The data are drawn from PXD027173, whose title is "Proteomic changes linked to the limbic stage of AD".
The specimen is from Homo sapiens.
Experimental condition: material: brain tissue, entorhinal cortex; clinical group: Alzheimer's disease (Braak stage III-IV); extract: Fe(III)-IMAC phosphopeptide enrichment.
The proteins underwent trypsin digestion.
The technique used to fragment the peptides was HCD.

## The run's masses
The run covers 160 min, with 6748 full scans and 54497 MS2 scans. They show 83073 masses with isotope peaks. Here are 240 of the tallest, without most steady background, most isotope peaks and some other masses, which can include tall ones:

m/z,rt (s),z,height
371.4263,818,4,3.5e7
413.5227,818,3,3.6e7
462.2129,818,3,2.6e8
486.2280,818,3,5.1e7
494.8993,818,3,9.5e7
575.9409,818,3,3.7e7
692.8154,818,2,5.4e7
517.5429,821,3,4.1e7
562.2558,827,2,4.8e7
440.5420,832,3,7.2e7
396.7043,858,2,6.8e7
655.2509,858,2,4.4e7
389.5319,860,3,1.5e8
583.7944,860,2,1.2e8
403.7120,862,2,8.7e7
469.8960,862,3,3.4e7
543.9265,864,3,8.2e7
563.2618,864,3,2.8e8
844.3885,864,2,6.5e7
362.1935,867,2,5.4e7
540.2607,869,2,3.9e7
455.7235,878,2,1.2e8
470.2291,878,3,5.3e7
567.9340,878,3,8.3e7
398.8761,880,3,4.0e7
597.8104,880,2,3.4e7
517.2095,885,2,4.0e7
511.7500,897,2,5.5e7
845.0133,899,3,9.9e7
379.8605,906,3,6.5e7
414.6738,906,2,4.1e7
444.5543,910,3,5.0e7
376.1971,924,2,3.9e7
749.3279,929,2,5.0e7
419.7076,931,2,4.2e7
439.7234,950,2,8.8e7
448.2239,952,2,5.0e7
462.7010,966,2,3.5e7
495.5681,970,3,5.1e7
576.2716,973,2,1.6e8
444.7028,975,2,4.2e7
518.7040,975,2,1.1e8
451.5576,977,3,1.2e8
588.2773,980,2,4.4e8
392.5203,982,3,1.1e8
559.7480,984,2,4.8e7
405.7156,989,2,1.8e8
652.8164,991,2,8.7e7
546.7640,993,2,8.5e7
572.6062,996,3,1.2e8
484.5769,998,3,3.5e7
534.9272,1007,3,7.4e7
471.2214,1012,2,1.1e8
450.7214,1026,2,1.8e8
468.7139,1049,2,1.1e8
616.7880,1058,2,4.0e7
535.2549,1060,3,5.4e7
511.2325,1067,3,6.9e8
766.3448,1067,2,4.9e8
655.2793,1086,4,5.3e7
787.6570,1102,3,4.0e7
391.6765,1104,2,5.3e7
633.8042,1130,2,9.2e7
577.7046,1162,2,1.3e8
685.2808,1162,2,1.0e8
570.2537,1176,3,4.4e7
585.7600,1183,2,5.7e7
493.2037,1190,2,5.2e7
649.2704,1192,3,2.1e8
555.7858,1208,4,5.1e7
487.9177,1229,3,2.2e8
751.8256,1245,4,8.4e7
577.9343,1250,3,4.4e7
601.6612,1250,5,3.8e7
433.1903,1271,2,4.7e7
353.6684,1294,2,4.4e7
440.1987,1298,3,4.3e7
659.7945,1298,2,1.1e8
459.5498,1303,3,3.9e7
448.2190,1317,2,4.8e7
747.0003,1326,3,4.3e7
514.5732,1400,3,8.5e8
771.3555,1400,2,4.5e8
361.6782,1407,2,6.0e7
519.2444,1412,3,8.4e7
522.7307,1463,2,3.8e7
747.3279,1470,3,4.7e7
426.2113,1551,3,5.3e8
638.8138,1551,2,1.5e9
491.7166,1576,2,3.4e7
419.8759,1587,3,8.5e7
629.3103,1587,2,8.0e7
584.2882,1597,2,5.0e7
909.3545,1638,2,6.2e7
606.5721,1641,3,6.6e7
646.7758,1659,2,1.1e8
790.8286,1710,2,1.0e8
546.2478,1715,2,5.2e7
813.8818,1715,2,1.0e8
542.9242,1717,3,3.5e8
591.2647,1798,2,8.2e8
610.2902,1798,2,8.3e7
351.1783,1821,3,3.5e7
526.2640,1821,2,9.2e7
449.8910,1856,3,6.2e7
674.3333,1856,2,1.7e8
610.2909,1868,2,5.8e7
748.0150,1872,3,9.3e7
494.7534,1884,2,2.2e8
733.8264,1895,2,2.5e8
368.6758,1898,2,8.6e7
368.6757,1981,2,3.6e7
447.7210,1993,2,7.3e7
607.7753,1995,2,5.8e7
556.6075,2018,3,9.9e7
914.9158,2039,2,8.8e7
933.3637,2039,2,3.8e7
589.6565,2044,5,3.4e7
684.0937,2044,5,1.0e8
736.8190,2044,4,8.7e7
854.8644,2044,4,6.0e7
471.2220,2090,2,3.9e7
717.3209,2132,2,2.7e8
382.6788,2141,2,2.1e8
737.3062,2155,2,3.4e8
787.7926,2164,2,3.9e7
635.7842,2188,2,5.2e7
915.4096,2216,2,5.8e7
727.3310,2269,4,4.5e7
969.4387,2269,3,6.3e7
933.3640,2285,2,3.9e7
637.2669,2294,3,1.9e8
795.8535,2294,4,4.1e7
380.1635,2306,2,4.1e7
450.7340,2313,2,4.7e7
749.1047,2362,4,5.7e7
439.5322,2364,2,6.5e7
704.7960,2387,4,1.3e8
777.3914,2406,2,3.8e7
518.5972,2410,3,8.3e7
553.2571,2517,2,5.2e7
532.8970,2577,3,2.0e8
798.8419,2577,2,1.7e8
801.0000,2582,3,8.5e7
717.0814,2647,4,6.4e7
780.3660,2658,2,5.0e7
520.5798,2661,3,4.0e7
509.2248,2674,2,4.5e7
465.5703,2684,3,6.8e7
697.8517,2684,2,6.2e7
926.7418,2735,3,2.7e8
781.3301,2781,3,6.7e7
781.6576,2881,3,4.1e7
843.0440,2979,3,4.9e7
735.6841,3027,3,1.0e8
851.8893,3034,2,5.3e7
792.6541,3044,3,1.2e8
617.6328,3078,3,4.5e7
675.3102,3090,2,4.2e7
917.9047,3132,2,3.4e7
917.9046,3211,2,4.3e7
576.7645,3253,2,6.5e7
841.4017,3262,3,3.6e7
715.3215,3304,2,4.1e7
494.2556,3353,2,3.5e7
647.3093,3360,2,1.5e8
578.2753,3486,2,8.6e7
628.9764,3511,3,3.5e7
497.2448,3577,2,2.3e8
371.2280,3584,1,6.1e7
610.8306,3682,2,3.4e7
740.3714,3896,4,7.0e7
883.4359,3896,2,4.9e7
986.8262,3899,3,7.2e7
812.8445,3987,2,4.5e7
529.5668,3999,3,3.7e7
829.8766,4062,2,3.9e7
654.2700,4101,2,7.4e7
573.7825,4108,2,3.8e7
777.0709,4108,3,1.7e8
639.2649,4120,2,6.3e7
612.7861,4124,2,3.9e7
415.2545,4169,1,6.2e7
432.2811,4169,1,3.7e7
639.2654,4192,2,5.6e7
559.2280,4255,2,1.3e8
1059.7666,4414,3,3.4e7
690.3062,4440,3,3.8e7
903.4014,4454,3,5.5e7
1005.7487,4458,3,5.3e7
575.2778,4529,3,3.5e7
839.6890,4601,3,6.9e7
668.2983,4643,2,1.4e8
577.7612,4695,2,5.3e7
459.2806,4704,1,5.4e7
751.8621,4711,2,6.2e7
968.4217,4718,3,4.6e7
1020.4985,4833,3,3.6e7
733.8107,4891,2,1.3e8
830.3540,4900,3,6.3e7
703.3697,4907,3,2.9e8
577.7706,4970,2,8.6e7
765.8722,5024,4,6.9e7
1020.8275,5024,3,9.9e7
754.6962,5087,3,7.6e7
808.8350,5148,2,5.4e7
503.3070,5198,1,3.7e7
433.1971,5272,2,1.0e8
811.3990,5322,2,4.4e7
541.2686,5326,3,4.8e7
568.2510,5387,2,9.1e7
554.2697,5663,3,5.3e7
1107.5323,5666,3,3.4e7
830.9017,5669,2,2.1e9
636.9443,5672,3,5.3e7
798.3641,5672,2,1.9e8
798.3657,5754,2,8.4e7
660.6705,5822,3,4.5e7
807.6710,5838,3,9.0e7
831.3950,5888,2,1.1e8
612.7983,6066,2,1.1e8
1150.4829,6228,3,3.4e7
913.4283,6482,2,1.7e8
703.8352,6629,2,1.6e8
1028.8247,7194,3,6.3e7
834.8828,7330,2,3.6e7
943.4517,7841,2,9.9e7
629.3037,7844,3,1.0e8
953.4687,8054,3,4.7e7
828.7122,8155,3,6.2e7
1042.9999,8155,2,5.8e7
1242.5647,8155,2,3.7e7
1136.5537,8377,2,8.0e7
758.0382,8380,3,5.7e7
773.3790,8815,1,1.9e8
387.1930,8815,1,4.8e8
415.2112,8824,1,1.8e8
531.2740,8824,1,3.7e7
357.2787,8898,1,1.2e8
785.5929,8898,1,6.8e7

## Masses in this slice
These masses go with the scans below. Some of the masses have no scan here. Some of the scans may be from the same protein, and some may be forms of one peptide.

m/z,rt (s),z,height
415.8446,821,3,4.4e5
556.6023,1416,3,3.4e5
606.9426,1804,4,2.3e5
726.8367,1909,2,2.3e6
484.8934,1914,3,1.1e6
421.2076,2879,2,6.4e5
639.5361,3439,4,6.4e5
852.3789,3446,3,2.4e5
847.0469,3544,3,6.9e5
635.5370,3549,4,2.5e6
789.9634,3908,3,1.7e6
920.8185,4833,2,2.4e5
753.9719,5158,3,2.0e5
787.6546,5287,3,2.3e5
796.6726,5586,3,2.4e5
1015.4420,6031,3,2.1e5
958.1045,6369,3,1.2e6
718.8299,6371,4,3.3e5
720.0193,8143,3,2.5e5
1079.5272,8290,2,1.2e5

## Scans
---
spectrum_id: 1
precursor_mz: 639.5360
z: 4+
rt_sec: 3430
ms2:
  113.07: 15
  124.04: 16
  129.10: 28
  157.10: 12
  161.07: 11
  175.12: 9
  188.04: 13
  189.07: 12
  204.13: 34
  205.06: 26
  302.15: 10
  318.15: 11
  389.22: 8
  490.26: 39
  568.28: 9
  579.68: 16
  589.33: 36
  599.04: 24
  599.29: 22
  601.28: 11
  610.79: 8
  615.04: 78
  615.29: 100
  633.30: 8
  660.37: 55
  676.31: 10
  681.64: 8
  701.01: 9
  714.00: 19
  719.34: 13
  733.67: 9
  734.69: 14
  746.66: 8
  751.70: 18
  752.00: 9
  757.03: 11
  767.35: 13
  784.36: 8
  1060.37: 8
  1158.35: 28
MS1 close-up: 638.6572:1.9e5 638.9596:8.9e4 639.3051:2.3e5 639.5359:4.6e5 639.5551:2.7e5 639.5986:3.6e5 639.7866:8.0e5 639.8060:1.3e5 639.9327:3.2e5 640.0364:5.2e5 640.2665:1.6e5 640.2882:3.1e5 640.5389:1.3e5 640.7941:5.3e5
Call: GM[+15.9949]IIEHEGDRPSS[+79.9663]KTEIEMDGK
Assignment confidence: very low, 25%
Other candidates: GM[+15.9949]IIEHEGDRPS[+79.9663]SKTEIEMDGK (very low, 20%); GM[+15.9949]IIEHEGDRPSSKT[+79.9663]EIEMDGK (very low, 15%)
Too few site-determining ions to place the modification firmly.
Interpreted peaks for the first candidate:
204.13	y2+
746.66	y19+++
784.36	y20+++
205.06	b2+
318.15	b3+
129.10	y1-H2O+
615.04	prec-H3PO4++++
615.29	prec-H3PO4++++ iso1

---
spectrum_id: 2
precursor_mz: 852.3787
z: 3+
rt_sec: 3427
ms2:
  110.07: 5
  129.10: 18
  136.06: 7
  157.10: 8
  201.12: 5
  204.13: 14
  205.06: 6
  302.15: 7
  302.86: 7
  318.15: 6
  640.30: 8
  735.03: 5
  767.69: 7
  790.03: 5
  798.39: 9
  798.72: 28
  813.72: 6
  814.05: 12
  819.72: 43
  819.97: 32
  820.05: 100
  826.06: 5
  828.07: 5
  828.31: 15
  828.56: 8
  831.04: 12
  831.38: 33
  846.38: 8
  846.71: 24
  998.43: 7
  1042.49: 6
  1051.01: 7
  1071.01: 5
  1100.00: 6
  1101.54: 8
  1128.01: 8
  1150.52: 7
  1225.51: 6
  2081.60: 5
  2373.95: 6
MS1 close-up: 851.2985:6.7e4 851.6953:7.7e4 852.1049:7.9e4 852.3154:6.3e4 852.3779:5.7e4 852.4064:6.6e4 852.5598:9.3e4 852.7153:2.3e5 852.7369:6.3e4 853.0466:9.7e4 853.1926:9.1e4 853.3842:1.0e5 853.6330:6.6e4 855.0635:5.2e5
Call: GM[+15.9949]IIEHEGDRPSS[+79.9663]KTEIEMDGK
Assignment confidence: very low, 25%
Other candidates: GM[+15.9949]IIEHEGDRPSSKT[+79.9663]EIEMDGK (very low, 20%); GM[+15.9949]IIEHEGDRPS[+79.9663]SKTEIEMDGK (very low, 15%)
Too few site-determining ions to place the modification firmly.
Interpreted peaks for the first candidate:
204.13	y2+
205.06	b2+
318.15	b3+
998.43	b9+
129.10	y1-H2O+
819.72	prec-H3PO4+++
831.04	prec-CH4SO+++
846.38	prec-H2O+++
846.71	prec-NH3+++
110.07	immonium H
820.05	prec-H3PO4+++ iso1
831.38	prec-CH4SO+++ iso1

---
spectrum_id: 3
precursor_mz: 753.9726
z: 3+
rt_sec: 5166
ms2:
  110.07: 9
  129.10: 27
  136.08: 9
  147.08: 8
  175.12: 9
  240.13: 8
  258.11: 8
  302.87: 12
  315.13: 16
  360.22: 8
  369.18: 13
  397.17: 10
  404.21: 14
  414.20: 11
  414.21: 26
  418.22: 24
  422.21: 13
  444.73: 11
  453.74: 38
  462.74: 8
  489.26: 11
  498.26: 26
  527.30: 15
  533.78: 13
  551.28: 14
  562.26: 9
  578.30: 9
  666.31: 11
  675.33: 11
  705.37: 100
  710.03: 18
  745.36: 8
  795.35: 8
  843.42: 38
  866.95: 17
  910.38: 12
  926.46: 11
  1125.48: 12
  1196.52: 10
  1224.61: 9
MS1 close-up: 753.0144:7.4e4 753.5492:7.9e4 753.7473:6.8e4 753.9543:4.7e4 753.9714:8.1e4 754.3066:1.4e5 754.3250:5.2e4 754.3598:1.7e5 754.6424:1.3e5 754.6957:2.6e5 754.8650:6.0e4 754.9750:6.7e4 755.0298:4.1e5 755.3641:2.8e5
Call: IYHLPDAES[+79.9663]DEDEDFKEQ
Assignment confidence: high, 99%
Interpreted peaks:
147.08	y1+
404.21	y3+
551.28	y4+
666.31	y5+
795.35	y6+
910.38	y7+
414.21	b3+
527.30	b4+
258.11	y2-H2O+
562.26	b10-H3PO4++
110.07	immonium H
136.08	immonium Y

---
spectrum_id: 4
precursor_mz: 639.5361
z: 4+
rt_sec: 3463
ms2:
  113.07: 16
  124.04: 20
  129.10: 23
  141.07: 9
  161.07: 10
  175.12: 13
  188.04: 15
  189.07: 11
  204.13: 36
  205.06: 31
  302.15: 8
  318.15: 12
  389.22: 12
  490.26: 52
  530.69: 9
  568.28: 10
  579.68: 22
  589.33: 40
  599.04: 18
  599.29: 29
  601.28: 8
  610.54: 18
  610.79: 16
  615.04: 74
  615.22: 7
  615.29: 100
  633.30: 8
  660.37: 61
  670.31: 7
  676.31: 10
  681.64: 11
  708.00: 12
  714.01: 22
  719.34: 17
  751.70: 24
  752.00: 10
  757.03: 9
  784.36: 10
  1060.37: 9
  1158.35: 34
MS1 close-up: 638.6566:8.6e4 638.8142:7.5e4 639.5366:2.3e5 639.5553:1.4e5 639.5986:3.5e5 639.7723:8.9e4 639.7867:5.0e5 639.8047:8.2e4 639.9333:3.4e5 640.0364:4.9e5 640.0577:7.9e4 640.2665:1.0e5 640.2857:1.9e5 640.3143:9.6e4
Call: GM[+15.9949]IIEHEGDRPSS[+79.9663]KTEIEMDGK
Assignment confidence: very low, 25%
Other candidates: GM[+15.9949]IIEHEGDRPS[+79.9663]SKTEIEMDGK (very low, 20%); GM[+15.9949]IIEHEGDRPSSKT[+79.9663]EIEMDGK (very low, 15%)
Too few site-determining ions to place the modification firmly.
Interpreted peaks for the first candidate:
204.13	y2+
784.36	y20+++
205.06	b2+
318.15	b3+
129.10	y1-H2O+
141.07	b2-CH4SO+
615.04	prec-H3PO4++++
615.29	prec-H3PO4++++ iso1

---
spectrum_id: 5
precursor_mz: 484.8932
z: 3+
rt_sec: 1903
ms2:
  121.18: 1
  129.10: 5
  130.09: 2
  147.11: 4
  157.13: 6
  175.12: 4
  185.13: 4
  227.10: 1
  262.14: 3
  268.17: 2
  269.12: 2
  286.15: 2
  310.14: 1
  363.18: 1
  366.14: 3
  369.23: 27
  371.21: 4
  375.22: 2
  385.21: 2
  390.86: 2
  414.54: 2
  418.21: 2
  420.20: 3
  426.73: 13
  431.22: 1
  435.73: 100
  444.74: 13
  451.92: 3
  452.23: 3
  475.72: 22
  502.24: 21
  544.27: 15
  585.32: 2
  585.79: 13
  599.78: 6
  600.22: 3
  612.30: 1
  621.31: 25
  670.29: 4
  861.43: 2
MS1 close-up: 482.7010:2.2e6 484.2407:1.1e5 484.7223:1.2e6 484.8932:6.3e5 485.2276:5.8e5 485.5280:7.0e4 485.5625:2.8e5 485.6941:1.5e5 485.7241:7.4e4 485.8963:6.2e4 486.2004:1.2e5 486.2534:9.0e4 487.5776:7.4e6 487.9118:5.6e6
Call: LAT[+79.9663]PEDKQDIDK
Assignment confidence: high, 99%
Interpreted peaks:
147.11	y1+
262.14	y2+
375.22	y3+
861.43	y7+
431.22	y7++
544.27	y9++
363.18	y9+++
670.29	y11++
185.13	b2+
366.14	b3+
129.10	y1-H2O+
130.09	y1-NH3+
585.79	y10-H3PO4++
621.31	y11-H3PO4++
268.17	b3-H3PO4+
157.13	a2+
452.23	prec-H3PO4+++

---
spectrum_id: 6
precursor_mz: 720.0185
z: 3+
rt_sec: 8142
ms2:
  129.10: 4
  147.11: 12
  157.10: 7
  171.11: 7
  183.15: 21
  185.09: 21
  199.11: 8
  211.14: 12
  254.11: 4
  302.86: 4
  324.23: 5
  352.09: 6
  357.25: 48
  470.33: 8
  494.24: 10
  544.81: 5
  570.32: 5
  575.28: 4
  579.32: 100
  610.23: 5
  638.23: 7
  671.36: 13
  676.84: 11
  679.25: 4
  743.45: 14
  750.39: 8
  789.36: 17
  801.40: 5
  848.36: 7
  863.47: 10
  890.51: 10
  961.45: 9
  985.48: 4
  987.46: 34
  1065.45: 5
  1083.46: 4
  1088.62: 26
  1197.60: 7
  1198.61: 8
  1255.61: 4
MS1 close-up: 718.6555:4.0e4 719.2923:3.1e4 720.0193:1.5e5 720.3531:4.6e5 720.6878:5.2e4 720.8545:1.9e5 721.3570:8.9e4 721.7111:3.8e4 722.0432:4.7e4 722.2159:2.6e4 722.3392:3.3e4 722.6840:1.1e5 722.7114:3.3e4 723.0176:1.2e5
Call: MES[+79.9663]PIPILPLPTPDAETEK
Assignment confidence: fairly high, 90%
Interpreted peaks:
147.11	y1+
789.36	y7+
987.46	y9+
494.24	y9++
1197.60	y11+
638.23	b5+
848.36	b7+
961.45	b8+
129.10	y1-H2O+
750.39	b7-H3PO4+
863.47	b8-H3PO4+
610.23	a5+
324.23	IPI internal
1198.61	y11+ iso1

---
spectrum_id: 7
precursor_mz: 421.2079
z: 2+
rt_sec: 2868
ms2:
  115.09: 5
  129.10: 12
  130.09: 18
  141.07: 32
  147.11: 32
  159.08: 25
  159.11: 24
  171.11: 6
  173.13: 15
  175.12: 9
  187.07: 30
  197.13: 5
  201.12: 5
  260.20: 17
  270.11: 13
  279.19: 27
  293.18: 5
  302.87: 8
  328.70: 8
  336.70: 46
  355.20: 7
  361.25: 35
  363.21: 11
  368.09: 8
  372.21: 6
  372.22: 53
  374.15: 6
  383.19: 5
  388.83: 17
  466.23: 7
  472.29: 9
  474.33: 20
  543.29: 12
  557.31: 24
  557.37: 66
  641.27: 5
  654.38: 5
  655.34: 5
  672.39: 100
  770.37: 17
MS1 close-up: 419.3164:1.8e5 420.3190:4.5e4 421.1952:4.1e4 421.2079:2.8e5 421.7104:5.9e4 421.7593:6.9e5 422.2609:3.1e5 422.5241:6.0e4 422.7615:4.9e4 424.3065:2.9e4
Call: ADT[+79.9663]LTLK
Assignment confidence: high, 99%
Interpreted peaks:
147.11	y1+
260.20	y2+
361.25	y3+
474.33	y4+
655.34	y5+
770.37	y6+
187.07	b2+
368.09	b3+
129.10	y1-H2O+
130.09	y1-NH3+
557.37	y5-H3PO4+
279.19	y5-H3PO4++
672.39	y6-H3PO4+
336.70	y6-H3PO4++
270.11	b3-H3PO4+
383.19	b4-H3PO4+
159.08	a2+
372.22	prec-H3PO4++

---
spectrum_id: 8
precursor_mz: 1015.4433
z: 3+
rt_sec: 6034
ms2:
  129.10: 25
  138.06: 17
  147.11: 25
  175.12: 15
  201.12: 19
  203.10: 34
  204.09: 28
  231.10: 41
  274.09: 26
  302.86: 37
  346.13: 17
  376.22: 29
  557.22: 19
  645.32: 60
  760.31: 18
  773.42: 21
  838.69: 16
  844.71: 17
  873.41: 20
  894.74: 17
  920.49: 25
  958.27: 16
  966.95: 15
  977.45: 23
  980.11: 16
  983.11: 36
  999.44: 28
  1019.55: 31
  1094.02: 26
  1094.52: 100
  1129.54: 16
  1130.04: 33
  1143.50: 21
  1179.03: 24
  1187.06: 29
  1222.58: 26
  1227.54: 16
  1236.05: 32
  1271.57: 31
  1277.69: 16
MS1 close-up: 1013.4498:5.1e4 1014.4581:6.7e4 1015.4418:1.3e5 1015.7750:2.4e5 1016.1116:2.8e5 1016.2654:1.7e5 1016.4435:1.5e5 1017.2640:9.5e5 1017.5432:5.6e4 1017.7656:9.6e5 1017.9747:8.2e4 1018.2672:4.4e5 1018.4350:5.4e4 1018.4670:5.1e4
Call: TEDGTANAGSDYEFT[+79.9663]EGTVVFKPGDTQK
Assignment confidence: very low, 35%
Other candidates: TEDGTANAGS[+79.9663]DYEFTEGTVVFKPGDTQK (very low, 25%); TEDGTANAGSDYEFTEGT[+79.9663]VVFKPGDTQK (very low, 25%)
Too few site-determining ions to place the modification firmly.
Interpreted peaks for the first candidate:
147.11	y1+
376.22	y3+
645.32	y6+
773.42	y7+
920.49	y8+
1019.55	y9+
231.10	b2+
346.13	b3+
760.31	b8+
129.10	y1-H2O+
1094.02	y20-H3PO4++
1129.54	y21-H3PO4++
557.22	b6-H2O+
203.10	a2+
1130.04	y21-H3PO4++ iso1

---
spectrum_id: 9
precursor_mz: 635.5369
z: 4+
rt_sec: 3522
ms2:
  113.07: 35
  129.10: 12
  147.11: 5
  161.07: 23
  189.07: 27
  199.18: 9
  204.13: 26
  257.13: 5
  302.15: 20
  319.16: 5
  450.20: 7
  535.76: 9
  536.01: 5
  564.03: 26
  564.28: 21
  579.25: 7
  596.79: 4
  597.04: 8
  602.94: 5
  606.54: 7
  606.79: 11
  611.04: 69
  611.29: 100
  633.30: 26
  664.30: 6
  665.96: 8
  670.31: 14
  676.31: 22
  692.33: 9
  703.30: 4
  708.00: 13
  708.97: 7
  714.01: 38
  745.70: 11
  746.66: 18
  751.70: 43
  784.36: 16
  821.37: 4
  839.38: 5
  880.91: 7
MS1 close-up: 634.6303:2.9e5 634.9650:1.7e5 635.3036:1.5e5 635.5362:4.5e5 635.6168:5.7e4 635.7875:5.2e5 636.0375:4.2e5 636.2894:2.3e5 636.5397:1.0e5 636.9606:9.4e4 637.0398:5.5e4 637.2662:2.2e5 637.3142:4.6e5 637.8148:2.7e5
Call: GMIIEHEGDRPSS[+79.9663]KTEIEMDGK
Assignment confidence: low, 45%
Other candidates: GMIIEHEGDRPS[+79.9663]SKTEIEMDGK (very low, 35%); GMIIEHEGDRPSSKT[+79.9663]EIEMDGK (very low, 15%)
Too few site-determining ions to place the modification firmly.
Interpreted peaks for the first candidate:
147.11	y1+
204.13	y2+
319.16	y3+
450.20	y4+
579.25	y5+
692.33	y6+
821.37	y7+
665.96	y17+++
708.97	y18+++
746.66	y19+++
784.36	y20+++
189.07	b2+
302.15	b3+
129.10	y1-H2O+
880.91	y16-H3PO4++
161.07	a2+
611.04	prec-H3PO4++++
611.29	prec-H3PO4++++ iso1

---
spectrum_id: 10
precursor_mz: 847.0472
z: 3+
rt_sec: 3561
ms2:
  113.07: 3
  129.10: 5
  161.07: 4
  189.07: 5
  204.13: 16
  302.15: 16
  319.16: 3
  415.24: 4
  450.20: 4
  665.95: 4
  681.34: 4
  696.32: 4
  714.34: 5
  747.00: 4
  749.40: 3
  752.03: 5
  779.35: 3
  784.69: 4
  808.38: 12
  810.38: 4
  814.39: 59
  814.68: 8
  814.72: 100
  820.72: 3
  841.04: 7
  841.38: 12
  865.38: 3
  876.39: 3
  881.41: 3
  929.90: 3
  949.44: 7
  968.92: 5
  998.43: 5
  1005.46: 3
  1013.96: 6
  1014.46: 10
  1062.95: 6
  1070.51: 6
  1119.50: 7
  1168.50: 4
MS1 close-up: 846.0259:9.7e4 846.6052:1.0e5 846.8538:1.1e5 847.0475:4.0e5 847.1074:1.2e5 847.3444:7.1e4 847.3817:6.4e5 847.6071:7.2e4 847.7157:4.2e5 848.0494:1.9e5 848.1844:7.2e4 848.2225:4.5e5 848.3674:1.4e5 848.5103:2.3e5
Call: GMIIEHEGDRPSS[+79.9663]KTEIEMDGK
Assignment confidence: low, 60%
Other candidates: GMIIEHEGDRPS[+79.9663]SKTEIEMDGK (very low, 35%); GMIIEHEGDRPSSKT[+79.9663]EIEMDGK (very low, 5%)
Too few site-determining ions to place the modification firmly.
Interpreted peaks for the first candidate:
204.13	y2+
319.16	y3+
450.20	y4+
779.35	y13++
865.38	y15++
929.90	y16++
998.43	y17++
1062.95	y18++
1119.50	y19++
189.07	b2+
302.15	b3+
415.24	b4+
681.34	b6+
810.38	b7+
1168.50	b20++
129.10	y1-H2O+
949.44	y17-H3PO4++
1013.96	y18-H3PO4++
1070.51	y19-H3PO4++
696.32	b13-H3PO4++
161.07	a2+
814.39	prec-H3PO4+++
841.04	prec-H2O+++
841.38	prec-NH3+++
814.72	prec-H3PO4+++ iso1
1014.46	y18-H3PO4++ iso1

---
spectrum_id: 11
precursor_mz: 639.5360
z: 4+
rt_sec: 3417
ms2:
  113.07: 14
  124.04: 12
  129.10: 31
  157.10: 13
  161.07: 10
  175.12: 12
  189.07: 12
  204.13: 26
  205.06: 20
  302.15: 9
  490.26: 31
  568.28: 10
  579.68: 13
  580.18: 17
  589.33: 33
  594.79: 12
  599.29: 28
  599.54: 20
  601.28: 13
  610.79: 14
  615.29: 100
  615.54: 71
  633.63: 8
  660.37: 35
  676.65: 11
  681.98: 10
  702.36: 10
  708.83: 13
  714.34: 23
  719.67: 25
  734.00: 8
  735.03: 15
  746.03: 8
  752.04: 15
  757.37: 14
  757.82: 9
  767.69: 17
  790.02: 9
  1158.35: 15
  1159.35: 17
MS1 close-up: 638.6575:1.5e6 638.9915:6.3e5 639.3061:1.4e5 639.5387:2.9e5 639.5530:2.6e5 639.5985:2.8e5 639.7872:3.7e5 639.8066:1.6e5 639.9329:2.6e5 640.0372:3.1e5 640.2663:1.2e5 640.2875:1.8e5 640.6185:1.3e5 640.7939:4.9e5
Call: GMIIEHEGDRPS[+79.9663]SKTEIEM[+15.9949]DGK
Assignment confidence: low, 55%
Interpreted peaks:
204.13	y2+
189.07	b2+
302.15	b3+
129.10	y1-H2O+
568.28	y10-H2O++
161.07	a2+

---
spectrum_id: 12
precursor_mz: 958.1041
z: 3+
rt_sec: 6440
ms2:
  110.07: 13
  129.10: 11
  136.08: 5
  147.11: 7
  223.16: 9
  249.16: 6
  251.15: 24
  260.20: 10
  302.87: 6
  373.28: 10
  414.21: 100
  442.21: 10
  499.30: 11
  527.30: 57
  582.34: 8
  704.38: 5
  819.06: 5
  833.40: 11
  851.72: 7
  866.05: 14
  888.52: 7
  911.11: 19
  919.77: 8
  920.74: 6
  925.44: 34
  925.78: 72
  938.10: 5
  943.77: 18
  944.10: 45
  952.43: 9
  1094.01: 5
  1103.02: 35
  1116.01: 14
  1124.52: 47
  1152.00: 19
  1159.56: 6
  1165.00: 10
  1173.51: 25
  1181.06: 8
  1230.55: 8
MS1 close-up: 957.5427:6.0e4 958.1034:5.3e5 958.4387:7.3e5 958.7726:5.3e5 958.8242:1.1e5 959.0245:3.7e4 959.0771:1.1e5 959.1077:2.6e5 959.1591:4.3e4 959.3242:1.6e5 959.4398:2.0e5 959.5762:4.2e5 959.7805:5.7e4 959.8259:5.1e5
Call: IYHLPDAES[+79.9663]DEDEDFKEQ[+0.9840]TRLLK
Assignment confidence: medium, 70%
Interpreted peaks:
147.11	y1+
260.20	y2+
373.28	y3+
888.52	y7+
582.34	y9++
704.38	y11++
1173.51	y19++
866.05	y21+++
414.21	b3+
527.30	b4+
129.10	y1-H2O+
1124.52	y19-H3PO4++
1165.00	y19-NH3++
1181.06	y20-H3PO4++
249.16	a2+
499.30	a4+
925.44	prec-H3PO4+++
952.43	prec-NH3+++
223.16	HL-CO internal
251.15	HL internal
110.07	immonium H
136.08	immonium Y
925.78	prec-H3PO4+++ iso1

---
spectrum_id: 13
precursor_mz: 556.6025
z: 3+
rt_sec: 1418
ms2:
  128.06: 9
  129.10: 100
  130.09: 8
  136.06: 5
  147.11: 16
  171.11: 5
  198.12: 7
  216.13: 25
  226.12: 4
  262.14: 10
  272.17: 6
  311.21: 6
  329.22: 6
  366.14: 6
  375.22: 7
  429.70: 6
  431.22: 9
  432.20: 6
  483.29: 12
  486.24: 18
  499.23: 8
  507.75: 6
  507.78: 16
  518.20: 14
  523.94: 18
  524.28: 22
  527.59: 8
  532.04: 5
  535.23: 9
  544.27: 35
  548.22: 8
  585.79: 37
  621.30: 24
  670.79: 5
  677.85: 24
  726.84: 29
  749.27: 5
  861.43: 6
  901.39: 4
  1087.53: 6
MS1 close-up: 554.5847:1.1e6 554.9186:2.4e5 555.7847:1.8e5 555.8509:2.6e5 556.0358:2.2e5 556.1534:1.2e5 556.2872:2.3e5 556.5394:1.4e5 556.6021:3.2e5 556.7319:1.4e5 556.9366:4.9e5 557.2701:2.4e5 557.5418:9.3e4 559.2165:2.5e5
Against scan 5, the neutral mass is about 215.13 Da heavier. Shared peaks include that scan's y1+, y2+, y3+, y7+, y7++ and y9++.
Call: SKLAT[+79.9663]PEDKQDIDK
Assignment confidence: high, 99%
Interpreted peaks:
147.11	y1+
262.14	y2+
375.22	y3+
861.43	y7+
431.22	y7++
1087.53	y9+
544.27	y9++
726.84	y12++
527.59	y13+++
216.13	b2+
329.22	b3+
129.10	y1-H2O+
130.09	y1-NH3+
585.79	y10-H3PO4++
621.30	y11-H3PO4++
677.85	y12-H3PO4++
198.12	b2-H2O+
311.21	b3-H2O+
483.29	b5-H3PO4+
523.94	prec-H3PO4+++
366.14	LAT[+79.9663] internal
524.28	prec-H3PO4+++ iso1

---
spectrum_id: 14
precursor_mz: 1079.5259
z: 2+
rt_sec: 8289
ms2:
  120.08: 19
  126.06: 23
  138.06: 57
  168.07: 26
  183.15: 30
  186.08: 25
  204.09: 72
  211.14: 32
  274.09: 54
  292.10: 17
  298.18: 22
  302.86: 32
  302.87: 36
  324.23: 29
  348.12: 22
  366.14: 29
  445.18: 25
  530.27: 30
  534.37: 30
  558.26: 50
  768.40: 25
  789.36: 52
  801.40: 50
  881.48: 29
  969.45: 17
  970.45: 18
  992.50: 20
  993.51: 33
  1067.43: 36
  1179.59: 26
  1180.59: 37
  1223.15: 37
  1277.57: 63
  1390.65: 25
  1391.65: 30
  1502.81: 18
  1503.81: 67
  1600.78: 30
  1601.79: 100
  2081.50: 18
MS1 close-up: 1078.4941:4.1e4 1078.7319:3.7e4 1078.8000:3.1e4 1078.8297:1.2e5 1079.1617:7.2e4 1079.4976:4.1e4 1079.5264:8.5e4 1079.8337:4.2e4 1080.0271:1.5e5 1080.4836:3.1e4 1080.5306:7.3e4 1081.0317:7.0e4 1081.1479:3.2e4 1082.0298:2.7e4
Call: MESPIPILPLPT[+79.9663]PDAETEK
Assignment confidence: fairly high, 85%
Interpreted peaks:
789.36	y7+
1067.43	y9+
1277.57	y11+
1390.65	y12+
1600.78	y14+
348.12	b3+
445.18	b4+
558.26	b5+
768.40	b7+
881.48	b8+
969.45	y9-H3PO4+
1179.59	y11-H3PO4+
1502.81	y14-H3PO4+
530.27	a5+
298.18	SPI internal
324.23	IPI internal
534.37	PIPIL internal
970.45	y9-H3PO4+ iso1
1180.59	y11-H3PO4+ iso1
1391.65	y12+ iso1

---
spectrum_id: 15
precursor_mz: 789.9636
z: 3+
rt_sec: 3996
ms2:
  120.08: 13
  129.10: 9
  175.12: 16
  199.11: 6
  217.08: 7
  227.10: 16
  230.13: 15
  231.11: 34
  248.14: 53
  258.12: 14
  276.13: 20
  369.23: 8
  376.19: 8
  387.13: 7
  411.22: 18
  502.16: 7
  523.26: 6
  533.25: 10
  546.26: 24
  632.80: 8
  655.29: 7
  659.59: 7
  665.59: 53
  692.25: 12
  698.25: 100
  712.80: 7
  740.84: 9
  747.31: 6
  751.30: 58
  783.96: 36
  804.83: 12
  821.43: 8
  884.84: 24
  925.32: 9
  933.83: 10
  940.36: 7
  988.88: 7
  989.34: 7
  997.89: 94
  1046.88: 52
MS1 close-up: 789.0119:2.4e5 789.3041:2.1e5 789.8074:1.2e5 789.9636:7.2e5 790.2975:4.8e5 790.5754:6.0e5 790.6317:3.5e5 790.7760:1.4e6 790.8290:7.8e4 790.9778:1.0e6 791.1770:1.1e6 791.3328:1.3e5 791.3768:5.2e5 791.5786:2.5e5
Call: QFPEC[+57.0215]DS[+79.9663]DEDEDFKQQDR
Assignment confidence: high, 99%
Interpreted peaks:
175.12	y1+
546.26	y4+
821.43	y6+
411.22	y6++
533.25	y8++
655.29	y10++
712.80	y11++
933.83	y14++
1046.88	y16++
698.25	y16+++
276.13	b2+
747.31	y12-H3PO4++
804.83	y13-H3PO4++
884.84	y14-H3PO4++
925.32	y14-NH3++
989.34	y15-H2O++
997.89	y16-H3PO4++
258.12	b2-H2O+
248.14	a2+
783.96	prec-H2O+++
199.11	PE-CO internal
227.10	PE internal
387.13	PEC[+57.0215] internal
502.16	PEC[+57.0215]D internal
120.08	immonium F

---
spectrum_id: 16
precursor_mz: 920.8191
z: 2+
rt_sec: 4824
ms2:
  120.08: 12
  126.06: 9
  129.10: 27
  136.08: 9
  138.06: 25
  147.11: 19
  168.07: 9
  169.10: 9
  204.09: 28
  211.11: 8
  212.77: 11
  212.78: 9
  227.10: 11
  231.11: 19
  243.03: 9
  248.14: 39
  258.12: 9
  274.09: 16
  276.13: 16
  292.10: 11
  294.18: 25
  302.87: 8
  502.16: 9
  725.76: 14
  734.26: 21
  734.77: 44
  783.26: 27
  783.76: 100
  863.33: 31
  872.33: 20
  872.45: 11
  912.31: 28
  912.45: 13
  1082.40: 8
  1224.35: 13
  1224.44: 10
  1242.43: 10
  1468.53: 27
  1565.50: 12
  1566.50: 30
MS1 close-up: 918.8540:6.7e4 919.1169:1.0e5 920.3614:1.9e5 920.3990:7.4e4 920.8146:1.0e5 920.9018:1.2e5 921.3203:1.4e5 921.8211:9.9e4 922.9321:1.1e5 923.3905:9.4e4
Compared with scan 15, this peptide measures about 527.25 Da lighter. Recurring here: scan 15's b2+. Moved by the same mass, divided by the ion's charge: scan 15's y6+ to 294.18 (y2+ here), y16++ to 783.26 (y12++ here).
Call: QFPEC[+57.0215]DS[+79.9663]DEDEDFK
Assignment confidence: low, 60%
Interpreted peaks:
147.11	y1+
294.18	y2+
1565.50	y12+
783.26	y12++
276.13	b2+
129.10	y1-H2O+
734.26	y12-H3PO4++
258.12	b2-H2O+
248.14	a2+
502.16	PEC[+57.0215]D internal
120.08	immonium F

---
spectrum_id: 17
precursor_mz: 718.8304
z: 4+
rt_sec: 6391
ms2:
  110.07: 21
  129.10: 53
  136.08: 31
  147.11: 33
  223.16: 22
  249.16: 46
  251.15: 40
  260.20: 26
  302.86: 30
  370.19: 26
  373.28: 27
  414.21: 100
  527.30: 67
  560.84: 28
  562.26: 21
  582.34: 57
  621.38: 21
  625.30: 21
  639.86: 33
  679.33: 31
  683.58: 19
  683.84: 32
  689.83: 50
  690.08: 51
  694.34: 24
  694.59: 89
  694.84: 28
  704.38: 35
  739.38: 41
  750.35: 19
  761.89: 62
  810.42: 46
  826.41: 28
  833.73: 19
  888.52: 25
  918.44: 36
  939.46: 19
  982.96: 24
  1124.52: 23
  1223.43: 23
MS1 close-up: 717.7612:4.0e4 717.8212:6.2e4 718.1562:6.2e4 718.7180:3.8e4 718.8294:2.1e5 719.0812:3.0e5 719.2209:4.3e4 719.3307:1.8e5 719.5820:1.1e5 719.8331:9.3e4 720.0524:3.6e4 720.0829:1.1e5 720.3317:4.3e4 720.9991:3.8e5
Call: IYHLPDAES[+79.9663]DEDEDFKEQ[+0.9840]TRLLK
Assignment confidence: fairly high, 90%
Interpreted peaks:
147.11	y1+
260.20	y2+
373.28	y3+
888.52	y7+
582.34	y9++
639.86	y10++
704.38	y11++
761.89	y12++
826.41	y13++
414.21	b3+
527.30	b4+
739.38	b6+
370.19	b6++
810.42	b7+
939.46	b8+
129.10	y1-H2O+
918.44	y15-H3PO4++
982.96	y16-H3PO4++
1124.52	y19-H3PO4++
562.26	b10-H3PO4++
249.16	a2+
694.34	prec-H3PO4++++
223.16	HL-CO internal
251.15	HL internal
110.07	immonium H
136.08	immonium Y

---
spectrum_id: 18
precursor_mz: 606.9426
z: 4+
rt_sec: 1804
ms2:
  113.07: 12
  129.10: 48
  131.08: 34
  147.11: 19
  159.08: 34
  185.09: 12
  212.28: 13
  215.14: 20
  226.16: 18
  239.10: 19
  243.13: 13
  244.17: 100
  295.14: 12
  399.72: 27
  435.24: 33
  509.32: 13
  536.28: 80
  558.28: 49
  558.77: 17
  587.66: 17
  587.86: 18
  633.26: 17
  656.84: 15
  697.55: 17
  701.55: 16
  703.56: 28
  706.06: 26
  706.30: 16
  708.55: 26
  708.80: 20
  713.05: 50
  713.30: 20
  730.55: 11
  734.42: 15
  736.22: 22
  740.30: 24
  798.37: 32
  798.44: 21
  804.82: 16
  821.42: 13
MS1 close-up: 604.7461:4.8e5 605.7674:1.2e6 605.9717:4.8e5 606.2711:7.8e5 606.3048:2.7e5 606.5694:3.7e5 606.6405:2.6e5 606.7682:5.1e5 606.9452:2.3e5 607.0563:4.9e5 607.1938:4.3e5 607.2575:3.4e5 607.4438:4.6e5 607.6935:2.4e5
Call: no reliable match

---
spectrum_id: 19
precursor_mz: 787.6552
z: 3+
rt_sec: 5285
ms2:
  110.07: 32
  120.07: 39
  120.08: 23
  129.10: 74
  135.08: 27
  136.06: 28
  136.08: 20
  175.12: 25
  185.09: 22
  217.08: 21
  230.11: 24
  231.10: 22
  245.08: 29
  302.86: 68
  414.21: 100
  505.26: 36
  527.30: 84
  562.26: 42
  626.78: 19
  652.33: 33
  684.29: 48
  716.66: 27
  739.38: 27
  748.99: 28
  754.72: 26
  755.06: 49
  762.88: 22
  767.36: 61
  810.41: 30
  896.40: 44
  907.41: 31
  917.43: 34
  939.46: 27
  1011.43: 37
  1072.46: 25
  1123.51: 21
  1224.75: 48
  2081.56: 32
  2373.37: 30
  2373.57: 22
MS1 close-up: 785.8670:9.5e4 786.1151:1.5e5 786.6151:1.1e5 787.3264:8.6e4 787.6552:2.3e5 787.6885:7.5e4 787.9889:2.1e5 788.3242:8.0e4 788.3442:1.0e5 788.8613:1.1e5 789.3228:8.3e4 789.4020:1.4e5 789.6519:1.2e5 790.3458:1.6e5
Compared with scan 3, this peptide measures about 101.05 Da heavier. Shared peaks include that scan's b3+ and b4+. Shifted by that mass: scan 3's y3+ to 505.26 (y4+ here), y4+ to 652.33 (y5+ here), y5+ to 767.36 (y6+ here), y6+ to 896.40 (y7+ here), y7+ to 1011.43 (y8+ here).
Call: IYHLPDAES[+79.9663]DEDEDFKEQT
Assignment confidence: high, 99%
Interpreted peaks:
120.07	y1+
505.26	y4+
652.33	y5+
767.36	y6+
896.40	y7+
1011.43	y8+
414.21	b3+
527.30	b4+
739.38	b6+
810.41	b7+
939.46	b8+
230.11	y2-H2O+
231.10	y2-NH3+
1123.51	b10-H3PO4+
562.26	b10-H3PO4++
626.78	b11-H3PO4++
684.29	b12-H3PO4++
1072.46	b18-H3PO4++
217.08	DE-CO internal
245.08	DE internal
110.07	immonium H
120.08	immonium F
136.08	immonium Y

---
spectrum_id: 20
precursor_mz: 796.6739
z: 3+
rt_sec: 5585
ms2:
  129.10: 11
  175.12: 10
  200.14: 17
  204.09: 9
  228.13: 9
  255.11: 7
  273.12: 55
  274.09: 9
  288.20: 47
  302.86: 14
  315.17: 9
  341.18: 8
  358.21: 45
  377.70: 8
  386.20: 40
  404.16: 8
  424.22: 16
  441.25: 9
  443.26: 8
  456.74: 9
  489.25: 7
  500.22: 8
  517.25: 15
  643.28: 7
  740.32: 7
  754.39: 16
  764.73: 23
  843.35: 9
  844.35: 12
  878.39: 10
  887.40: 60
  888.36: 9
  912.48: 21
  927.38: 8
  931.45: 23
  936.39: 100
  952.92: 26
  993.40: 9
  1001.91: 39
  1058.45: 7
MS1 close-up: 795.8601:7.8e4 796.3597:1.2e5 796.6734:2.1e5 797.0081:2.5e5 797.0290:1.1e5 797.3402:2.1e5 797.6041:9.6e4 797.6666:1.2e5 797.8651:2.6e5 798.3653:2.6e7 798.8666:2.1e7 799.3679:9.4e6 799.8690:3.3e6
Call: ASNIMPSSSFHMS[+79.9663]PTSNEDLR
Assignment confidence: fairly high, 85%
Interpreted peaks:
175.12	y1+
288.20	y2+
931.45	y8+
844.35	y14++
936.39	y16++
1001.91	y17++
1058.45	y18++
273.12	b3+
386.20	b4+
517.25	b5+
993.40	b18++
887.40	y16-H3PO4++
927.38	y16-H2O++
952.92	y17-H3PO4++
255.11	b3-H2O+
500.22	b5-NH3+
358.21	a4+
489.25	a5+
200.14	NI-CO internal
228.13	NI internal
315.17	SNI internal
643.28	PSSSFH internal

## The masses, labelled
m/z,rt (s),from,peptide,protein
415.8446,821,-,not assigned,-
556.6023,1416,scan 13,SKLAT[+79.9663]PEDKQDIDK,SEPTIN5
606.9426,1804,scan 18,not assigned,-
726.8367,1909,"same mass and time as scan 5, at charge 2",LAT[+79.9663]PEDKQDIDK,SEPTIN5
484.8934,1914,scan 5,LAT[+79.9663]PEDKQDIDK,SEPTIN5
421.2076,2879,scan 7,ADT[+79.9663]LTLK,SEPTIN2
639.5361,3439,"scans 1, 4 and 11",GMIIEHEGDRPS[+79.9663]SKTEIEM[+15.9949]DGK (uncertain),"SLC8A1, if the peptide is right"
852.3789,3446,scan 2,GM[+15.9949]IIEHEGDRPSS[+79.9663]KTEIEMDGK (only a guess),"SLC8A1, if the peptide is right"
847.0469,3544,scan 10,GMIIEHEGDRPSS[+79.9663]KTEIEMDGK (site uncertain),SLC8A1
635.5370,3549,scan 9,GMIIEHEGDRPSS[+79.9663]KTEIEMDGK (site uncertain),SLC8A1
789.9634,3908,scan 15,QFPEC[+57.0215]DS[+79.9663]DEDEDFKQQDR,SEPTIN5
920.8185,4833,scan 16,QFPEC[+57.0215]DS[+79.9663]DEDEDFK (uncertain),"SEPTIN5 (or a close relative), if the peptide is right"
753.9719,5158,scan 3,IYHLPDAES[+79.9663]DEDEDFKEQ,SEPTIN2
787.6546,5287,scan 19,IYHLPDAES[+79.9663]DEDEDFKEQT,SEPTIN2
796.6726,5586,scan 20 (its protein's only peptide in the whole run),ASNIMPSSSFHMS[+79.9663]PTSNEDLR,RAB11FIP2 (rests on one peptide)
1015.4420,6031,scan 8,TEDGTANAGSDYEFT[+79.9663]EGTVVFKPGDTQK (site uncertain),SLC8A1
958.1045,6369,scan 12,IYHLPDAES[+79.9663]DEDEDFKEQ[+0.9840]TRLLK (uncertain),"SEPTIN2, if the peptide is right"
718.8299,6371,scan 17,IYHLPDAES[+79.9663]DEDEDFKEQ[+0.9840]TRLLK,SEPTIN2
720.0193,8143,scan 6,MES[+79.9663]PIPILPLPTPDAETEK,SEPTIN5
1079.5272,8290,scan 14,MESPIPILPLPT[+79.9663]PDAETEK,SEPTIN5

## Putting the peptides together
- Scans 3, 7, 17 and 19: 4 peptides of Septin-2 (SEPTIN2, Q15019). These scans cover residues 184-190 and 210-232 of its 361 residues. Scan 12 may belong here too.
- Scans 5, 6, 13, 14 and 15: 4 peptides of Septin-5 (SEPTIN5, Q99719). These scans cover residues 9-22, 219-236 and 325-343 of its 369 residues. Scan 16 may belong here too.
- Scans 8, 9 and 10: 2 peptides of Sodium/calcium exchanger 1 (SLC8A1, P32418). These scans cover residues 273-294 and 446-473 of its 973 residues. Scans 1, 2, 4 and 11 may belong here too.